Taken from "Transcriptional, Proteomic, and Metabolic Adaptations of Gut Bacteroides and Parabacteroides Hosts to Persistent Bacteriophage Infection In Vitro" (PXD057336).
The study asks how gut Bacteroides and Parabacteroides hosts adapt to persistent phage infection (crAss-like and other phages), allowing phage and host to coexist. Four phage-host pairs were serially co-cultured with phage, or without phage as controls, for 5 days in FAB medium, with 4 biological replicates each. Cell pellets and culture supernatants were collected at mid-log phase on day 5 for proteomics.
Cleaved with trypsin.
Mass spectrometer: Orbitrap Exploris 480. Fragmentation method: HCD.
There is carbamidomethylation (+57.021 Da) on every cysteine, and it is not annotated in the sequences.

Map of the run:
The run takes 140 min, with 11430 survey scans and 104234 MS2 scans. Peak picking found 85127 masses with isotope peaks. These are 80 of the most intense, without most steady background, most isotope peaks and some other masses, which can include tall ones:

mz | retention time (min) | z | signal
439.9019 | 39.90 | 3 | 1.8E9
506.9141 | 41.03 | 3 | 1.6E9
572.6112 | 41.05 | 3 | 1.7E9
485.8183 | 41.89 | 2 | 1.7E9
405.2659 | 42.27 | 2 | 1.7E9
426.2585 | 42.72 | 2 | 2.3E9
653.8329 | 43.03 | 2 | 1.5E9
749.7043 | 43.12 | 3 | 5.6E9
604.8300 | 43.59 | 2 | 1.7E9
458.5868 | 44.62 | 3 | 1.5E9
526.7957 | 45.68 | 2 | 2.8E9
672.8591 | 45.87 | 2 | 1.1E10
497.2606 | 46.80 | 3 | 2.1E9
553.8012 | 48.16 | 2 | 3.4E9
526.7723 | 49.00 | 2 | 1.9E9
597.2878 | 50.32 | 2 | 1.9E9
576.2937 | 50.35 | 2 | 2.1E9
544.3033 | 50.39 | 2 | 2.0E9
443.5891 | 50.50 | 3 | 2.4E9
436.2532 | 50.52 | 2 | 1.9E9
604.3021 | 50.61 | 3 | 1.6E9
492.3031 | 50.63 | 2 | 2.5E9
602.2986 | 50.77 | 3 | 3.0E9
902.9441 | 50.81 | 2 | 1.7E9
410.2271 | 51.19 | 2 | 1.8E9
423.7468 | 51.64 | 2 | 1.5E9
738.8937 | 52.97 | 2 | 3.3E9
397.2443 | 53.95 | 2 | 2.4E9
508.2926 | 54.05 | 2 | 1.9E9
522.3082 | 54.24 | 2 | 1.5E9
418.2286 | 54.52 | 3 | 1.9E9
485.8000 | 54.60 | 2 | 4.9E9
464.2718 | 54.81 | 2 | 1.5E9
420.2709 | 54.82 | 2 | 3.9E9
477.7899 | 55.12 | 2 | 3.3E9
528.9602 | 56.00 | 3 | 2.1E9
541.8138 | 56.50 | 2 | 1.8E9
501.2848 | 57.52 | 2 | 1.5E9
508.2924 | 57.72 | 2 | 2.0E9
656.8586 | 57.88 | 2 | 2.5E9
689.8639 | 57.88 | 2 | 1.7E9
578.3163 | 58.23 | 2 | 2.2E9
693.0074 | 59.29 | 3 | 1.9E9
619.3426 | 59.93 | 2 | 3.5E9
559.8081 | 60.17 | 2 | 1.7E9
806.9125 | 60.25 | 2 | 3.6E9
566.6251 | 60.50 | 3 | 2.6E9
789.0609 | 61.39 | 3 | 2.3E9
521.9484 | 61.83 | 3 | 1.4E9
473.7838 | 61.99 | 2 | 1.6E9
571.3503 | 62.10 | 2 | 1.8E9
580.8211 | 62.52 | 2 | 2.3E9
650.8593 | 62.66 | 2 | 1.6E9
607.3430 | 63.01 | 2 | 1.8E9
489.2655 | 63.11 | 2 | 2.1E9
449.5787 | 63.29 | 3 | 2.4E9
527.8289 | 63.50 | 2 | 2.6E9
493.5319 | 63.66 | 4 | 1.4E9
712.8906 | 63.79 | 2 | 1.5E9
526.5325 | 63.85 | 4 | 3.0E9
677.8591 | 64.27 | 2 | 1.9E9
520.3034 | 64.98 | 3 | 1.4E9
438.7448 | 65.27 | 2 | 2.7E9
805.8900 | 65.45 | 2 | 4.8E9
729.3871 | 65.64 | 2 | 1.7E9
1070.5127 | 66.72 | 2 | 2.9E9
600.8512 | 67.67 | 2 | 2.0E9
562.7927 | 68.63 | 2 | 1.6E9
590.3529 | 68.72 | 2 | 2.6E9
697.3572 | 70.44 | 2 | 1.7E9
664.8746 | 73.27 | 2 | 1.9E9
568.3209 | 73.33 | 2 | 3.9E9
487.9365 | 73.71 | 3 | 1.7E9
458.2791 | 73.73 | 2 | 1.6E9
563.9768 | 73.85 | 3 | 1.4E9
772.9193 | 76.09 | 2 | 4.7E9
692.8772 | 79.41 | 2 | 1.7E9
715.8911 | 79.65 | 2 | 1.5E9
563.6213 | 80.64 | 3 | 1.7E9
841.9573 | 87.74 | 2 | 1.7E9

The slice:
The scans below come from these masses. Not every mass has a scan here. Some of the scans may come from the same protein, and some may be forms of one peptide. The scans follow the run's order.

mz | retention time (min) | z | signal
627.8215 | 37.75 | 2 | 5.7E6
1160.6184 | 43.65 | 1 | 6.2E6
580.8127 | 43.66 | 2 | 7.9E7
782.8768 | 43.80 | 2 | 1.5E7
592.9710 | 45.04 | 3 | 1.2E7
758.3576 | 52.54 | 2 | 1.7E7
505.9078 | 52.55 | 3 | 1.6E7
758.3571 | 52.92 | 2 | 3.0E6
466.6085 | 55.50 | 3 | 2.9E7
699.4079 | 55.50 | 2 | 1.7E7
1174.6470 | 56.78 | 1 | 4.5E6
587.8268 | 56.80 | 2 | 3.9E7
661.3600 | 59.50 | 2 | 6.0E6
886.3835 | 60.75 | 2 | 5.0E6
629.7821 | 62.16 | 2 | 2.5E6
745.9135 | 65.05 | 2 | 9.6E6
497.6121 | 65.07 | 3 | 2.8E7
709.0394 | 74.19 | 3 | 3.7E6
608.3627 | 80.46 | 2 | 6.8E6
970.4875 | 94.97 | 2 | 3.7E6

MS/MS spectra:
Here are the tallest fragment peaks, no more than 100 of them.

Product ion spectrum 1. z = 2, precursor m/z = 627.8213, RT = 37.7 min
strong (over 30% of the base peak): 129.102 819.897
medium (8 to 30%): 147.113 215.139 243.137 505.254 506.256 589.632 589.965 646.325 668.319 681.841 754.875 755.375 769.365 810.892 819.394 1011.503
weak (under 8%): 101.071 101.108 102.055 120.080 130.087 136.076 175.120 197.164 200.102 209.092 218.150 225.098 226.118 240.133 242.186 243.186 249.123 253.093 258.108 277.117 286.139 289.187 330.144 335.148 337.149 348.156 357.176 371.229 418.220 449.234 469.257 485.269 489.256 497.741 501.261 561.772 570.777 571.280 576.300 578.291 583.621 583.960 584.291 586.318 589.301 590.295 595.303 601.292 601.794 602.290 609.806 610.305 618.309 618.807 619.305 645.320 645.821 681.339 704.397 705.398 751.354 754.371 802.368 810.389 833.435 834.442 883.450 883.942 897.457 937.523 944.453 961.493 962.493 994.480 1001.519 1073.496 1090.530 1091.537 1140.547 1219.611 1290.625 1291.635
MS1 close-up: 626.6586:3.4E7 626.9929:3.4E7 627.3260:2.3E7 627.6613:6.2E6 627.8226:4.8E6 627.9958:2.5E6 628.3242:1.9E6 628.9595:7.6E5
Leading candidate: IENKTYGICR picked at isotope +1
ID confidence: high, 99%
Competing matches: none close
Fragment matches:
101.108	imm K
102.055	imm E
136.076	imm Y
175.120	y1
215.139	a2
243.137	b2
335.148	y2
357.176	b3
449.234	y7++
485.269	b4
497.741	y8-NH3++
505.254	y4
506.256	y8++
561.772	y9-H2O++
570.777	y9++
571.280	y9++ iso1
586.318	b5
618.309	prec-H2O++
618.807	prec-NH3++
619.305	prec-NH3++ iso1
668.319	y5
751.354	y6-H2O
769.365	y6
897.457	y7
994.480	y8-NH3
1011.503	y8
1140.547	y9

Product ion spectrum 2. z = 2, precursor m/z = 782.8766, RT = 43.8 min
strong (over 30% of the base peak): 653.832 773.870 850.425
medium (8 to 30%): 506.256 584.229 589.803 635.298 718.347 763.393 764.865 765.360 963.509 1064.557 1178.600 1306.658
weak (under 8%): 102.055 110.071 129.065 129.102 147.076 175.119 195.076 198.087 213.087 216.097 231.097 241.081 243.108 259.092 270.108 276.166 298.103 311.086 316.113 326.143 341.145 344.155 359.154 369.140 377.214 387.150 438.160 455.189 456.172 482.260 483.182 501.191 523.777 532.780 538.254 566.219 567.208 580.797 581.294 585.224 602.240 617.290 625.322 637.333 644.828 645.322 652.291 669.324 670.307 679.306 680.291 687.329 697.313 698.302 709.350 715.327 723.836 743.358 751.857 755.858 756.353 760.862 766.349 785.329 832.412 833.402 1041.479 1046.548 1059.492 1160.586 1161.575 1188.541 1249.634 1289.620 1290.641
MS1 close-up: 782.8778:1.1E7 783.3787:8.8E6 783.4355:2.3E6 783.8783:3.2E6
Leading candidate: EEGANTLSKEETTR
ID confidence: high, 99%
Competing matches: none close
Fragment matches:
102.055	a1
129.065	GA internal
175.119	y1
198.087	NT-H2O internal
216.097	NT internal
231.097	a2
241.081	b2-H2O
243.108	GAN internal
259.092	b2
276.166	y2
298.103	b3-H2O
316.113	b3
344.155	GANT internal
359.154	a4
369.140	b4-H2O
377.214	y3
387.150	b4
482.260	y8++
483.182	b5-H2O
501.191	b5
506.256	y4
523.777	y9-H2O++
532.780	y9++
580.797	y10-H2O++
581.294	y10-NH3++
584.229	b6-H2O
589.803	y10++
602.240	b6
617.290	y5-H2O
625.322	y11++
635.298	y5
644.828	y12-H2O++
645.322	y12-NH3++
653.832	y12++
687.329	a7
697.313	b7-H2O
698.302	b7-NH3
709.350	y13-H2O++
715.327	b7
718.347	y13++
763.393	y6
773.870	prec-H2O++
785.329	b8-NH3
832.412	y7-H2O
833.402	y7-NH3
850.425	y7
963.509	y8
1041.479	b10-H2O
1046.548	y9-H2O
1059.492	b10
1064.557	y9
1160.586	y10-H2O
1161.575	y10-NH3
1178.600	y10
1188.541	b11
1249.634	y11
1289.620	y12-NH3
1306.658	y12

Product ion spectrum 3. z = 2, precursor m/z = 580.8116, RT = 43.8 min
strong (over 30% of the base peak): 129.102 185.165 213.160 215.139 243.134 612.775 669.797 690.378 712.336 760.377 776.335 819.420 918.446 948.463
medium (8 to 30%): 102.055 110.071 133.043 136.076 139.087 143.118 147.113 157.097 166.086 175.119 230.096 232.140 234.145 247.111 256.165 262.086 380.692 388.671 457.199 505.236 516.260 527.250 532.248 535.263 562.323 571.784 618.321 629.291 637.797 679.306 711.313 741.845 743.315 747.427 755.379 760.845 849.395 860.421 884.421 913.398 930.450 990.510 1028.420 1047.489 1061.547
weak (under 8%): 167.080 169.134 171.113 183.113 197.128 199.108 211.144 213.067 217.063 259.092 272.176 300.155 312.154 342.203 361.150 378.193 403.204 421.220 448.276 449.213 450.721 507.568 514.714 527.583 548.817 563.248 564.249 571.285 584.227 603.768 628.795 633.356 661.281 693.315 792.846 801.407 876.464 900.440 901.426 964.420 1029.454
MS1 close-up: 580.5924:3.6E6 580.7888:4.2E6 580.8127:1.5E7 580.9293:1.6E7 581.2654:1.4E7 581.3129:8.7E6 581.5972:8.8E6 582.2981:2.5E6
Leading candidate: VLEEGANTLSK
ID confidence: high, 99%
Competing matches: none close
Fragment matches:
102.055	imm E
129.102	y1-H2O
147.113	y1
185.165	a2
213.160	b2
234.145	y2
342.203	b3
448.276	y4
562.323	y5
633.356	y6
690.378	y7
801.407	y8-H2O
819.420	y8
930.450	y9-H2O
948.463	y9
1061.547	y10
Another precursor seems to contribute: GVVM[Oxidation]NPVDHPM[Oxidation]GGGEGR/3 at m/z 580.93, with b2 157.097, y1 175.119, y2 232.140, b3 256.165, b4 403.204, y6 532.248, y8 776.335, y9 913.398, y10 1028.420

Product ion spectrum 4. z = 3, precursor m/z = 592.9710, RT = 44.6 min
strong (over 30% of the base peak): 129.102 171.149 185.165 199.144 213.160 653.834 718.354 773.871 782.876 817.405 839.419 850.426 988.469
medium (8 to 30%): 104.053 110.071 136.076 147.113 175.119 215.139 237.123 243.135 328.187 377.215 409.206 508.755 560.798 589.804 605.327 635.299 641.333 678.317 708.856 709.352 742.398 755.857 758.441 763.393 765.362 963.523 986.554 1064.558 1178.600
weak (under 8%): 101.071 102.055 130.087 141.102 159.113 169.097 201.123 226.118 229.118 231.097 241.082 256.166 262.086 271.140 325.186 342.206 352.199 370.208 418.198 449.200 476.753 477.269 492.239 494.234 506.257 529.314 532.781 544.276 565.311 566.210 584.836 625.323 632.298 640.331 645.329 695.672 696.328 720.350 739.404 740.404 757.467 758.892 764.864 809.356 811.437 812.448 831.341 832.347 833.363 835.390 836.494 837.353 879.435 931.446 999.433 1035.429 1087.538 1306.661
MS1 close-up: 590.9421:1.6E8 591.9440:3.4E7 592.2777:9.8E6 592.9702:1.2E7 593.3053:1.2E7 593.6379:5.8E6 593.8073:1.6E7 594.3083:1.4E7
Relative to scan 2, the neutral mass is about 212.15 Da heavier. Shared peaks include that scan's y9, y9++, y10, y10++, y11++, y12, y12++ and y13++.
Leading candidate: VLEEGANTLSKEETTR
ID confidence: high, 99%
Competing matches: none close
Fragment matches:
102.055	imm E
175.119	y1
185.165	a2
201.123	LS internal
213.160	b2
215.139	TL internal
231.097	ET internal
243.135	LE internal
342.206	b3
377.215	y3
506.257	y4
532.781	y9++
589.804	y10++
625.323	y11++
635.299	y5
653.834	y12++
709.352	y13-H2O++
718.354	y13++
763.393	y6
773.871	y14-H2O++
782.876	y14++
839.419	y15++
850.426	y7
1064.558	y9
1178.600	y10
1306.661	y12

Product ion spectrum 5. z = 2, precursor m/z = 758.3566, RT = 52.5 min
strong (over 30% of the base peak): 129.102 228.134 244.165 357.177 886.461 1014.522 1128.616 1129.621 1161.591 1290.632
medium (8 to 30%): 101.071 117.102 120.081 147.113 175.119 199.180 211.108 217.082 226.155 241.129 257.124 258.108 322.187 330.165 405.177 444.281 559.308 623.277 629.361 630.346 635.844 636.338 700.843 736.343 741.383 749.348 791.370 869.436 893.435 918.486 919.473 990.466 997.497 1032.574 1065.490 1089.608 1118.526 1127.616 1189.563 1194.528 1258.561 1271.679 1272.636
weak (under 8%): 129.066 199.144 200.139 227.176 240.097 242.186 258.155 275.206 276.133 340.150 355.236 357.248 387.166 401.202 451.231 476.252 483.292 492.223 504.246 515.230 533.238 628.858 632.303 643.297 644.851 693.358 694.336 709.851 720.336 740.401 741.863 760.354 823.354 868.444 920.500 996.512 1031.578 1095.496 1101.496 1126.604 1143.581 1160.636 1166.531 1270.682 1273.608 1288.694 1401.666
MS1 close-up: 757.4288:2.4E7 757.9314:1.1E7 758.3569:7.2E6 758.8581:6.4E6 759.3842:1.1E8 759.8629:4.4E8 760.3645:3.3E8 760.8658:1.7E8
Leading candidate: TRYSDAELEEFR
ID confidence: fairly high, 90%
Competing matches: none close
Fragment matches:
120.081	imm F
175.119	y1
241.129	b2-NH3
258.155	b2
322.187	y2
451.231	y3
533.238	b9++
623.277	b5
693.358	y5
749.348	prec-H2O++
823.354	b7
893.435	y7
990.466	y8-H2O
1065.490	b9
1095.496	y9
1166.531	a10
1194.528	b10
1258.561	y10

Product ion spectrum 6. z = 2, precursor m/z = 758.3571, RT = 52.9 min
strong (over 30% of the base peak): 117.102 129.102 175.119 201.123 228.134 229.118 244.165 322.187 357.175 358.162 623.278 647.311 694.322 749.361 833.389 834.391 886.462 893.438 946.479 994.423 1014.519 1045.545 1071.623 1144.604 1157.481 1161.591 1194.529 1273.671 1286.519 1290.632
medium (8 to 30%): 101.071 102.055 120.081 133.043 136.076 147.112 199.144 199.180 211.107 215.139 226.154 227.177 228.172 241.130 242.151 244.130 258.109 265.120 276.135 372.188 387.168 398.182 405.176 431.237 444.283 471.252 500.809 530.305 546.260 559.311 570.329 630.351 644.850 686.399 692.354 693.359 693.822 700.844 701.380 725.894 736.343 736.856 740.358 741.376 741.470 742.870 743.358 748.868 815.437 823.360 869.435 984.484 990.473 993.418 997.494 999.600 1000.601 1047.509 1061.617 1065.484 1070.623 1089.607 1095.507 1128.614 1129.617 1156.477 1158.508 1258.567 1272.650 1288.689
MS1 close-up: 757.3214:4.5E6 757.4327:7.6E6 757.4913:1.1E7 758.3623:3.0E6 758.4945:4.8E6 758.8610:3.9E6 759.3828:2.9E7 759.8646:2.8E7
The same precursor as scan 5 and at about the same time. Shared peaks include scan 5's b9, b10, y1, y2, y5, y7, y9 and y10.
Leading candidate: TRYSDAELEEFR
ID confidence: high, 99%
Competing matches: none close
Fragment matches:
102.055	imm E
120.081	imm F
136.076	imm Y
175.119	y1
241.130	b2-NH3
322.187	y2
623.278	b5
693.359	y5
694.322	b6
749.361	prec-H2O++
823.360	b7
893.438	y7
1065.484	b9
1095.507	y9
1194.529	b10
1258.567	y10
Another precursor seems to contribute: VEEYCWTDQQR/2 at m/z 757.32, with b2 229.118, b3 358.162, y3 431.237, y4 546.260, y5 647.311, y6 833.389, y7 993.418

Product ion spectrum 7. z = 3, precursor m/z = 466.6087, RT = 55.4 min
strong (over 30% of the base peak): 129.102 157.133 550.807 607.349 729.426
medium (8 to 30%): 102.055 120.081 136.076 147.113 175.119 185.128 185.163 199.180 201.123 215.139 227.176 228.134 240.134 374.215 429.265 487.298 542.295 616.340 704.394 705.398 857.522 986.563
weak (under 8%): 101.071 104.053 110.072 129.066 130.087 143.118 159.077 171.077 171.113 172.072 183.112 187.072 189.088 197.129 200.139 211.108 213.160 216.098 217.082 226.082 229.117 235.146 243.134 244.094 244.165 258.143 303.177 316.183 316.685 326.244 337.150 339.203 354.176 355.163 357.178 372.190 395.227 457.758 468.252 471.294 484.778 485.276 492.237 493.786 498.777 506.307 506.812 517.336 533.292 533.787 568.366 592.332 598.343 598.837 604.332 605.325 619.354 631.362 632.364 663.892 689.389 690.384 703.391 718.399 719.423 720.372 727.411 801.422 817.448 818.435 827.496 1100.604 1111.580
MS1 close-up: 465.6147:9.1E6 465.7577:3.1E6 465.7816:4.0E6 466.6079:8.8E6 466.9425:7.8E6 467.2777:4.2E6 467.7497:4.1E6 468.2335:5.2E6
Leading candidate: AIINEKLELAQR
ID confidence: high, 99%
Competing matches: none close
Fragment matches:
101.071	imm Q
102.055	imm E
157.133	a2
175.119	y1
185.128	b2
199.180	II-CO internal
200.139	IN-CO internal
215.139	LE-CO internal
216.098	NE-CO internal
226.082	NE-H2O internal
227.176	II internal
228.134	IN internal
240.134	EK-H2O internal
243.134	LE internal
244.094	NE internal
258.143	EK internal
303.177	y2
354.176	NEK-H2O internal
357.178	INE internal
372.190	NEK internal
374.215	y3
395.227	b4-NH3
429.265	y7++
484.778	y8-H2O++
485.276	y8-NH3++
487.298	y4
493.786	y8++
542.295	y9-NH3++
550.807	y9++
598.343	y10-H2O++
598.837	y10-NH3++
607.349	y10++
616.340	y5
663.892	y11++
729.426	y6
857.522	y7
986.563	y8
1100.604	y9

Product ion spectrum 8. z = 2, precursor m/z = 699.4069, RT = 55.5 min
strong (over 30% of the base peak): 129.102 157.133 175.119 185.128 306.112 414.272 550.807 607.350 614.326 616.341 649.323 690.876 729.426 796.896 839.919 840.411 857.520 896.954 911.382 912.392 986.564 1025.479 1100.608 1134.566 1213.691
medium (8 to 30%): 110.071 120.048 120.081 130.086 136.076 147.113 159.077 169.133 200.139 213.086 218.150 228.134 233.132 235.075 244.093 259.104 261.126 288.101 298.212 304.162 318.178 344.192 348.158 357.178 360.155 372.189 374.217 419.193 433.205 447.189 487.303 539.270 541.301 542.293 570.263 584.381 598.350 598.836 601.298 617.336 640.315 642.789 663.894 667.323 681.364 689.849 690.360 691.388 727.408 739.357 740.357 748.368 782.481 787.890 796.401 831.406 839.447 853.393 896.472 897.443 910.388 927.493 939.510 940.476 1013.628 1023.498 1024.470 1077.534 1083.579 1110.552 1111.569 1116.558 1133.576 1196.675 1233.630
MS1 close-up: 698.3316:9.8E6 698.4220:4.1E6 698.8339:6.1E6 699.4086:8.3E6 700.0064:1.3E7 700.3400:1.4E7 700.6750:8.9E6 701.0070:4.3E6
Same neutral mass as scan 7, in a different charge state and at about the same time. Shared peaks include scan 7's y5, y6, y7, y8, y9, y9++, y10++ and y11++.
Leading candidate: AIINEKLELAQR
ID confidence: high, 99%
Competing matches: none close
Fragment matches:
157.133	a2
175.119	y1
185.128	b2
298.212	b3
357.178	INE internal
374.217	y3
487.303	y4
541.301	b5
542.293	y9-NH3++
550.807	y9++
598.350	y10-H2O++
598.836	y10-NH3++
607.350	y10++
616.341	y5
663.894	y11++
729.426	y6
782.481	b7
857.520	y7
986.564	y8
1083.579	y9-NH3
1100.608	y9
1196.675	y10-NH3
1213.691	y10
Another precursor seems to contribute: GSNLIGDAAYEER/2 at m/z 697.83, with b3 259.104, y2 304.162, b4 372.189, y3 433.205, y8 910.388

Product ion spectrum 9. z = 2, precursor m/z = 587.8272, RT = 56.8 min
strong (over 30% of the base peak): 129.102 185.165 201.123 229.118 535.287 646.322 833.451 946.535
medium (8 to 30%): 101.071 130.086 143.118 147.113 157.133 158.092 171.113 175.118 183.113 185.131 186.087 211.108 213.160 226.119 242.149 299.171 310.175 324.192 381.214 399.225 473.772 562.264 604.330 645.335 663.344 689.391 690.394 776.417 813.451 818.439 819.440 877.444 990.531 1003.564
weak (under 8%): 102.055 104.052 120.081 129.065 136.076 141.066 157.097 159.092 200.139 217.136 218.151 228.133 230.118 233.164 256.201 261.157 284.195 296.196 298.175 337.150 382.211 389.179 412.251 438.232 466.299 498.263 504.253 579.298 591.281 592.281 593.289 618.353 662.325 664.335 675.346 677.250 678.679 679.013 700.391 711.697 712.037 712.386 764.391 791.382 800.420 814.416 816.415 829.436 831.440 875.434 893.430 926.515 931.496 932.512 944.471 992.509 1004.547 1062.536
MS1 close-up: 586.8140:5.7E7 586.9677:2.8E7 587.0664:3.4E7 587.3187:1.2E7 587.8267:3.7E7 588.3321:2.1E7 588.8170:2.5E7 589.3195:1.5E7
Leading candidate: EVIGIQPQYK
ID confidence: high, 99%
Competing matches: none close
Fragment matches:
101.071	imm Q
102.055	a1
129.102	y1-H2O
130.086	y1-NH3
136.076	imm Y
143.118	IG-CO internal
147.113	y1
171.113	IG internal
185.165	VI-CO internal
201.123	a2
211.108	b2-H2O
213.160	VI internal
226.119	QP internal
229.118	b2
242.149	IQ internal
284.195	IGI internal
310.175	y2
324.192	b3-H2O
381.214	b4-H2O
389.179	PQY internal
399.225	b4
438.232	y3
473.772	y8++
535.287	y4
646.322	y5-NH3
663.344	y5
816.415	y7-NH3
833.451	y7
946.535	y8
Another precursor seems to contribute: NALTTLPM[Oxidation]GGGK/2 at m/z 588.31, with b2 186.087, y3 261.157, b3 299.171, y6 562.264, y7 675.346, y9 877.444, y10 990.531

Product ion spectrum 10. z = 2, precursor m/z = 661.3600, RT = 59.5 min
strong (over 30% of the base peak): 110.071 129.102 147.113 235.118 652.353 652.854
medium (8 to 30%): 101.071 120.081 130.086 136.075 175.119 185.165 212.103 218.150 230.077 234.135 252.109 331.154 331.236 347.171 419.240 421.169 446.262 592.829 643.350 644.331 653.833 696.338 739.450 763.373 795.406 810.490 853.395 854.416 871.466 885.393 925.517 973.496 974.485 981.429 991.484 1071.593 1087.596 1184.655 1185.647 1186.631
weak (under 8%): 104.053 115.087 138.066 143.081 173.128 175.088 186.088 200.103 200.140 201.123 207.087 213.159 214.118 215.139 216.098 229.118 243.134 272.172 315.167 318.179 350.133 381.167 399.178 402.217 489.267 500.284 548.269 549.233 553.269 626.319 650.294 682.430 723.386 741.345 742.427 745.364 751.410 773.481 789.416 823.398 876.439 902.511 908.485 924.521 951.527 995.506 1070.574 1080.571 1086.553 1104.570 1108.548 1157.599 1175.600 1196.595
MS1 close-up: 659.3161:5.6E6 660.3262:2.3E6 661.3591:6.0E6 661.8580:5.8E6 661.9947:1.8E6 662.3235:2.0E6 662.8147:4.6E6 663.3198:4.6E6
Leading candidate: HPNAETLIDIAK
ID confidence: high, 99%
Competing matches: none close
Fragment matches:
110.071	imm H
129.102	y1-H2O
130.086	y1-NH3
147.113	y1
186.088	NA internal
200.140	y2-H2O
201.123	y2-NH3
212.103	PN internal
215.139	TL internal
218.150	y2
229.118	ID internal
235.118	b2
331.154	b3-H2O
331.236	y3
446.262	y4
549.233	b5
592.829	y11++
650.294	b6
652.353	prec-H2O++
652.854	prec-NH3++
745.364	b7-H2O
763.373	b7
773.481	y7
902.511	y8
991.484	b9
1070.574	y10-NH3
1086.553	b10-H2O
1087.596	y10
1104.570	b10
1157.599	b11-H2O
1175.600	b11
1184.655	y11

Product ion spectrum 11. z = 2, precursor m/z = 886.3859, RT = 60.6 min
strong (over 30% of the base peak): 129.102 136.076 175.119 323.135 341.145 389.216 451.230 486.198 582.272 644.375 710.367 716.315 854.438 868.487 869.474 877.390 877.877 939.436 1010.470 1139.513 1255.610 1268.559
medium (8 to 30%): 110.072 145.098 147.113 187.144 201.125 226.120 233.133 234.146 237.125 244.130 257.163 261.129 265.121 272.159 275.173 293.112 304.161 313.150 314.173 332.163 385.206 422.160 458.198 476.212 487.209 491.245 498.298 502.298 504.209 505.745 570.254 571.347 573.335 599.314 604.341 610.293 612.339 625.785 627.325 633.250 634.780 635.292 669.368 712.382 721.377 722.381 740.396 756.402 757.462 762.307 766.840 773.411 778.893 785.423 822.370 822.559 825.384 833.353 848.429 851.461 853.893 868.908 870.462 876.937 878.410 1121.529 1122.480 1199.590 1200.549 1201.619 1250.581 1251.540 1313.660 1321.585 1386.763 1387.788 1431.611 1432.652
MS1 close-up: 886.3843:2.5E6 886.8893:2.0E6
Leading candidate: [Gln->pyro-Glu]-QGATYEEANDKMFER
ID confidence: high, 99%
Competing matches: none close
Fragment matches:
136.076	imm Y
175.119	y1
244.130	DK internal
293.112	YE internal
304.161	y2
313.150	a4
323.135	b4-H2O
341.145	b4
451.230	y3
476.212	a5
486.198	b5-H2O
504.209	b5
505.745	y8++
570.254	y9++
582.272	y4
625.785	y10-H2O++
633.250	b6
634.780	y10++
710.367	y5
716.315	y11++
766.840	y12++
825.384	y6
877.390	prec-H2O++
877.877	prec-NH3++
939.436	y7
1010.470	y8
1122.480	y9-NH3
1139.513	y9
1251.540	y10-NH3
1268.559	y10
1431.611	y11

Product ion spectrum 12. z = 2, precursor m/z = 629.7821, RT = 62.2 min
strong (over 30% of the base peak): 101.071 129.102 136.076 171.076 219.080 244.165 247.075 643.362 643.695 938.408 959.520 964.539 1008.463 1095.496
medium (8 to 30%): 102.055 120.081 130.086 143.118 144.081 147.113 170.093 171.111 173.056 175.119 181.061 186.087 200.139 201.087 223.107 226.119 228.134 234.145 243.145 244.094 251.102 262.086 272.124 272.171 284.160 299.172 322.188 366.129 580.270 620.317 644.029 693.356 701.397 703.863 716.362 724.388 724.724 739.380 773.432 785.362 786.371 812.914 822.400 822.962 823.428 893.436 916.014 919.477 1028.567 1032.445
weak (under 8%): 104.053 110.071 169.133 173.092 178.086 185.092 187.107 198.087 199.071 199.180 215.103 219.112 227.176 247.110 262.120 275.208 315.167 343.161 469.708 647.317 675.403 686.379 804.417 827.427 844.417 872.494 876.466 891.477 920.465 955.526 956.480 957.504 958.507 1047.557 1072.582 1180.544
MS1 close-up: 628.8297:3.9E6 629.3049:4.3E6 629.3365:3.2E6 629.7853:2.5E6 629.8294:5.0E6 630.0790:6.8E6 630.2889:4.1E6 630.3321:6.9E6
Relative to scan 5, the neutral mass is about 257.15 Da lighter. Shared peaks include that scan's y1, y2, y5, y7 and y9. Moved by the same mass: that scan's b5 to 366.129 (b3 here).
Leading candidate: YSDAELEEFR
ID confidence: high, 99%
Competing matches: none close
Fragment matches:
102.055	imm E
120.081	imm F
136.076	imm Y
175.119	y1
223.107	a2
251.102	b2
322.188	y2
366.129	b3
580.270	y4
693.356	y5
822.400	y6
893.436	y7
1008.463	y8
1095.496	y9

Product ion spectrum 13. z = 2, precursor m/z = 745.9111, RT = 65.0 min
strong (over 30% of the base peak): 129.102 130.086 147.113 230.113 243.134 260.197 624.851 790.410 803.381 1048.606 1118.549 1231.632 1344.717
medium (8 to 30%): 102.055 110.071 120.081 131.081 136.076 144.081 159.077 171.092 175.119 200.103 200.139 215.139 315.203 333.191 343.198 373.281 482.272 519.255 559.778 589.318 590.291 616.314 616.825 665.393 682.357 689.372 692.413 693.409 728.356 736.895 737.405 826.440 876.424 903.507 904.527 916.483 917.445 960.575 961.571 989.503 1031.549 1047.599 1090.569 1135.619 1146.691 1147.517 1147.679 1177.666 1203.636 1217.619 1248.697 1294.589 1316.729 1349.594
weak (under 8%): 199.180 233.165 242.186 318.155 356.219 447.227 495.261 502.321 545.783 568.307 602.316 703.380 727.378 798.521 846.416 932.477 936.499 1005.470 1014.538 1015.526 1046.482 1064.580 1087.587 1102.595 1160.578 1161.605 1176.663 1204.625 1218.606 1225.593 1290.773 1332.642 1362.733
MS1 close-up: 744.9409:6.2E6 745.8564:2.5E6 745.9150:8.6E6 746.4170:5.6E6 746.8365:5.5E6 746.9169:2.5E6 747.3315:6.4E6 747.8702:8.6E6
Leading candidate: LELAQRDYELLK
ID confidence: high, 99%
Competing matches: none close
Fragment matches:
102.055	imm E
129.102	y1-H2O
130.086	y1-NH3
136.076	imm Y
147.113	y1
200.103	AQ internal
215.139	a2
242.186	y2-H2O
243.134	b2
260.197	y2
356.219	b3
373.281	y3
495.261	b8++
502.321	y4
559.778	b9++
568.307	y9++
616.314	b10++
624.851	y10++
665.393	y5
689.372	y11++
693.409	b6-H2O
737.405	prec-NH3++
826.440	b7
989.503	b8
1064.580	y8
1118.549	b9
1135.619	y9
1203.636	a10
1231.632	b10
1248.697	y10
1316.729	a11
1344.717	b11
Another precursor seems to contribute: SANGEQISLAGEWK/2 at m/z 745.37, with b2 159.077, y2 333.191, y4 519.255, y5 590.291, y6 703.380, y7 790.410, y9 1031.549, y11 1217.619

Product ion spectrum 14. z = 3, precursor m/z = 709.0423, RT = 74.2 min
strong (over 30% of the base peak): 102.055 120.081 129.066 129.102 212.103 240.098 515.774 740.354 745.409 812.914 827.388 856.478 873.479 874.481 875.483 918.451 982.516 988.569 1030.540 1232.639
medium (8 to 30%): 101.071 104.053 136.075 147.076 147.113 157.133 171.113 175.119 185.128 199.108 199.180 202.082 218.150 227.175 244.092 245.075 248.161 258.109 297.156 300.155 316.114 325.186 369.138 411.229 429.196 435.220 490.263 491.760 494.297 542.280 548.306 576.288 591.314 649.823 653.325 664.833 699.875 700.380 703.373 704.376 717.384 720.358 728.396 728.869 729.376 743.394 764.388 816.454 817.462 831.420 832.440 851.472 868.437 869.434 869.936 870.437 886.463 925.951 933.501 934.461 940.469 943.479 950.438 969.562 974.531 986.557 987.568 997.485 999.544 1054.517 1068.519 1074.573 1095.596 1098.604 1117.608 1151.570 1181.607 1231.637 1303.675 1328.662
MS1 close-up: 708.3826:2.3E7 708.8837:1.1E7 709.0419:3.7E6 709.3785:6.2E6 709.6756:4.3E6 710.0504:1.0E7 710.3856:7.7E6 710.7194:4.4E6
Leading candidate: GKDVNTLVFPNLSSANSAYK
ID confidence: fairly high, 90%
Competing matches: none close
Fragment matches:
120.081	imm F
129.102	y1-H2O
136.075	imm Y
147.076	y2-NH3++
147.113	y1
576.288	y11++
649.823	y12++
653.325	y6
728.396	b7
740.354	y7
827.388	y8
940.469	y9
974.531	b9
1054.517	y10
1151.570	y11
Another precursor seems to contribute: IADELGLNVDTVR/2 at m/z 707.88, with y1 175.119, b2 185.128, b3 300.155, b4 429.196, y4 490.263, b5 542.280, y6 703.373, y7 816.454, y8 873.479, y9 986.557

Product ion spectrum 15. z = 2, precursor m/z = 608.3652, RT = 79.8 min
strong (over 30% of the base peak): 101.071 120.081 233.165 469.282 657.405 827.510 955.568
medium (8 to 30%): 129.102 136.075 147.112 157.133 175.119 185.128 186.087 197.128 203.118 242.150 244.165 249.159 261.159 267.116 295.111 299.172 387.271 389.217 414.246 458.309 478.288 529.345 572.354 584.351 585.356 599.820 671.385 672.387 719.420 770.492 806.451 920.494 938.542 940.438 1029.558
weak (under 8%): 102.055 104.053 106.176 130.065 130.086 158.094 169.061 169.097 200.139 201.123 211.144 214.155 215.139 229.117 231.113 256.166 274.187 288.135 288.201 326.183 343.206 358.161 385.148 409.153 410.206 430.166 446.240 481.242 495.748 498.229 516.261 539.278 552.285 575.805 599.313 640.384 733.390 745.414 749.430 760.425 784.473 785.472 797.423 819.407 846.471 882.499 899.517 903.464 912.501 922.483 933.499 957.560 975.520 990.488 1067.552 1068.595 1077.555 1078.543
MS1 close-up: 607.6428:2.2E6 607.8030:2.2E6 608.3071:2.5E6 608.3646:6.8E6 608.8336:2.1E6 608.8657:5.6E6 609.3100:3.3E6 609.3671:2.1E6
Leading candidate: FIQGLQAALVR
ID confidence: high, 99%
Competing matches: none close
Fragment matches:
101.071	imm Q
120.081	imm F
157.133	AL-CO internal
158.094	y1-NH3
175.119	y1
185.128	AL internal
186.087	QG internal
214.155	IQ-CO internal
233.165	a2
242.150	IQ internal
256.166	AAL internal
261.159	b2
274.187	y2
299.172	IQG internal
387.271	y3
389.217	b3
446.240	b4
458.309	y4
478.288	y9++
529.345	y5
640.384	y6-NH3
657.405	y6
770.492	y7
827.510	y8
938.542	y9-NH3
955.568	y9
Another precursor seems to contribute: M[Oxidation]FNSFGNILR/2 at m/z 607.80, with y2 288.201, b2 295.111, b3 409.153, y5 572.354, y6 719.420, y7 806.451, y8 920.494

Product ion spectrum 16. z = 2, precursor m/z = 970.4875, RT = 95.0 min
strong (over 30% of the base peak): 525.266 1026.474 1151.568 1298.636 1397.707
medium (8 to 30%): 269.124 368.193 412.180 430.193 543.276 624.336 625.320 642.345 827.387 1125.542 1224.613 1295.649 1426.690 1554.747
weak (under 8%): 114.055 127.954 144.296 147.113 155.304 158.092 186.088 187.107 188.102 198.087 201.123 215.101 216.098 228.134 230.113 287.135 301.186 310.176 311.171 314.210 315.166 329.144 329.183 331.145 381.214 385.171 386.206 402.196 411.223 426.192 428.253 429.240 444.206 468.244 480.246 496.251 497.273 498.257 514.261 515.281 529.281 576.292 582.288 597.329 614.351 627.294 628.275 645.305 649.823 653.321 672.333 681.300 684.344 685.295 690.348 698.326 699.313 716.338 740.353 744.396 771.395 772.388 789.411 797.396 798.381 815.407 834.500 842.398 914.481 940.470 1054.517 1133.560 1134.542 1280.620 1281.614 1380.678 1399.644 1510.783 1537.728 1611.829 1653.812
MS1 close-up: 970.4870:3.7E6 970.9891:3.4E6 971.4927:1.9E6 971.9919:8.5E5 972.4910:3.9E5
Against scan 14, this peptide measures about 185.14 Da lighter. Recurring here: that scan's y6, y7, y8, y9, y10, y11, y11++ and y12++.
Leading candidate: DVNTLVFPNLSSANSAYK
ID confidence: high, 99%
Competing matches: none close
Fragment matches:
147.113	y1
187.107	a2
188.102	NT-CO internal
198.087	NT-H2O internal
201.123	LS internal
215.101	b2
216.098	NT internal
228.134	NL internal
310.176	y2
311.171	NTL-H2O internal
315.166	VNT internal
329.144	b3
329.183	NTL internal
381.214	y3
402.196	a4
412.180	b4-H2O
428.253	VNTL internal
430.193	b4
468.244	y4
515.281	a5
525.266	b5-H2O
543.276	b5
576.292	y11++
582.288	y5
614.351	a6
624.336	b6-H2O
625.320	b6-NH3
642.345	b6
649.823	y12++
653.321	y6
690.348	y13-H2O++
740.353	y7
771.395	b7-H2O
772.388	b7-NH3
789.411	b7
827.387	y8
940.470	y9
1054.517	y10
1133.560	y11-H2O
1134.542	y11-NH3
1151.568	y11
1280.620	y12-H2O
1281.614	y12-NH3
1298.636	y12
1380.678	y13-NH3
1397.707	y13
1510.783	y14
1611.829	y15
Another precursor seems to contribute: NATVQMAVVPMLCGSSFK/2 at m/z 970.48, with b2 186.088, b3 287.135, b4 386.206, b5 514.261, b6 645.305, y6 685.295, b7 716.338, y7 798.381, b8 815.407, y9 1026.474, y10 1125.542, y11 1224.613, y12 1295.649, y13 1426.690, y14 1554.747, y15 1653.812

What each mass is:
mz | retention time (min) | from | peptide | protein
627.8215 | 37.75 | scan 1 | IENKTYGICR picked at isotope +1 | Putative RNA polymerase-binding protein DksA (A0A139KN34)
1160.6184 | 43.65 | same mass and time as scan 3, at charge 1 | VLEEGANTLSK | Putative RNA polymerase-binding protein DksA (A0A139KN34)
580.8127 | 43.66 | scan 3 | VLEEGANTLSK | Putative RNA polymerase-binding protein DksA (A0A139KN34)
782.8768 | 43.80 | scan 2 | EEGANTLSKEETTR | Putative RNA polymerase-binding protein DksA (A0A139KN34)
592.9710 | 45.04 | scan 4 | VLEEGANTLSKEETTR | Putative RNA polymerase-binding protein DksA (A0A139KN34)
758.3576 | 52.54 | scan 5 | TRYSDAELEEFR | Putative RNA polymerase-binding protein DksA (A0A139KN34)
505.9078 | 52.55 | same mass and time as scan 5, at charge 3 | TRYSDAELEEFR | Putative RNA polymerase-binding protein DksA (A0A139KN34)
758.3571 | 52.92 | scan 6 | TRYSDAELEEFR | Putative RNA polymerase-binding protein DksA (A0A139KN34)
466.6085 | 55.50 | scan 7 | AIINEKLELAQR | Putative RNA polymerase-binding protein DksA (A0A139KN34)
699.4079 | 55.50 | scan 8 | AIINEKLELAQR | Putative RNA polymerase-binding protein DksA (A0A139KN34)
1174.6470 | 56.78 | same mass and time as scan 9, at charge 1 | EVIGIQPQYK | NADP-dependent malic enzyme (A0A415ACE7)
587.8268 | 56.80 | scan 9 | EVIGIQPQYK | NADP-dependent malic enzyme (A0A415ACE7)
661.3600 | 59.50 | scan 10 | HPNAETLIDIAK | NADP-dependent malic enzyme (A0A415ACE7)
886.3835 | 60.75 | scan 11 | [Gln->pyro-Glu]-QGATYEEANDKMFER | NADP-dependent malic enzyme (A0A415ACE7)
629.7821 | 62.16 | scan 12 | YSDAELEEFR | Putative RNA polymerase-binding protein DksA (A0A139KN34)
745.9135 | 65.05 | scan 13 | LELAQRDYELLK | Putative RNA polymerase-binding protein DksA (A0A139KN34)
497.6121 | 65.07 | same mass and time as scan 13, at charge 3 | LELAQRDYELLK | Putative RNA polymerase-binding protein DksA (A0A139KN34)
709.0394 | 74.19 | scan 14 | GKDVNTLVFPNLSSANSAYK | NADP-dependent malic enzyme (A0A415ACE7)
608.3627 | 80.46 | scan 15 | FIQGLQAALVR | Putative RNA polymerase-binding protein DksA (A0A139KN34)
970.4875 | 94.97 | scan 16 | DVNTLVFPNLSSANSAYK | NADP-dependent malic enzyme (A0A415ACE7)

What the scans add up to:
- Scans 1, 2, 3, 4, 5, 6, 7, 8, 12, 13 and 15: 9 peptides of Putative RNA polymerase-binding protein DksA (DW712_12070, A0A139KN34, Bacteroides intestinalis). These scans cover residues 5-34, 54-69 and 77-97 of its 126 residues.
- Scans 9, 10, 11, 14 and 16: 5 peptides of NADP-dependent malic enzyme (EAJ06_14205, A0A415ACE7, Bacteroides intestinalis). These scans cover residues 520-534, 567-576, 601-612 and 688-707 of its 762 residues.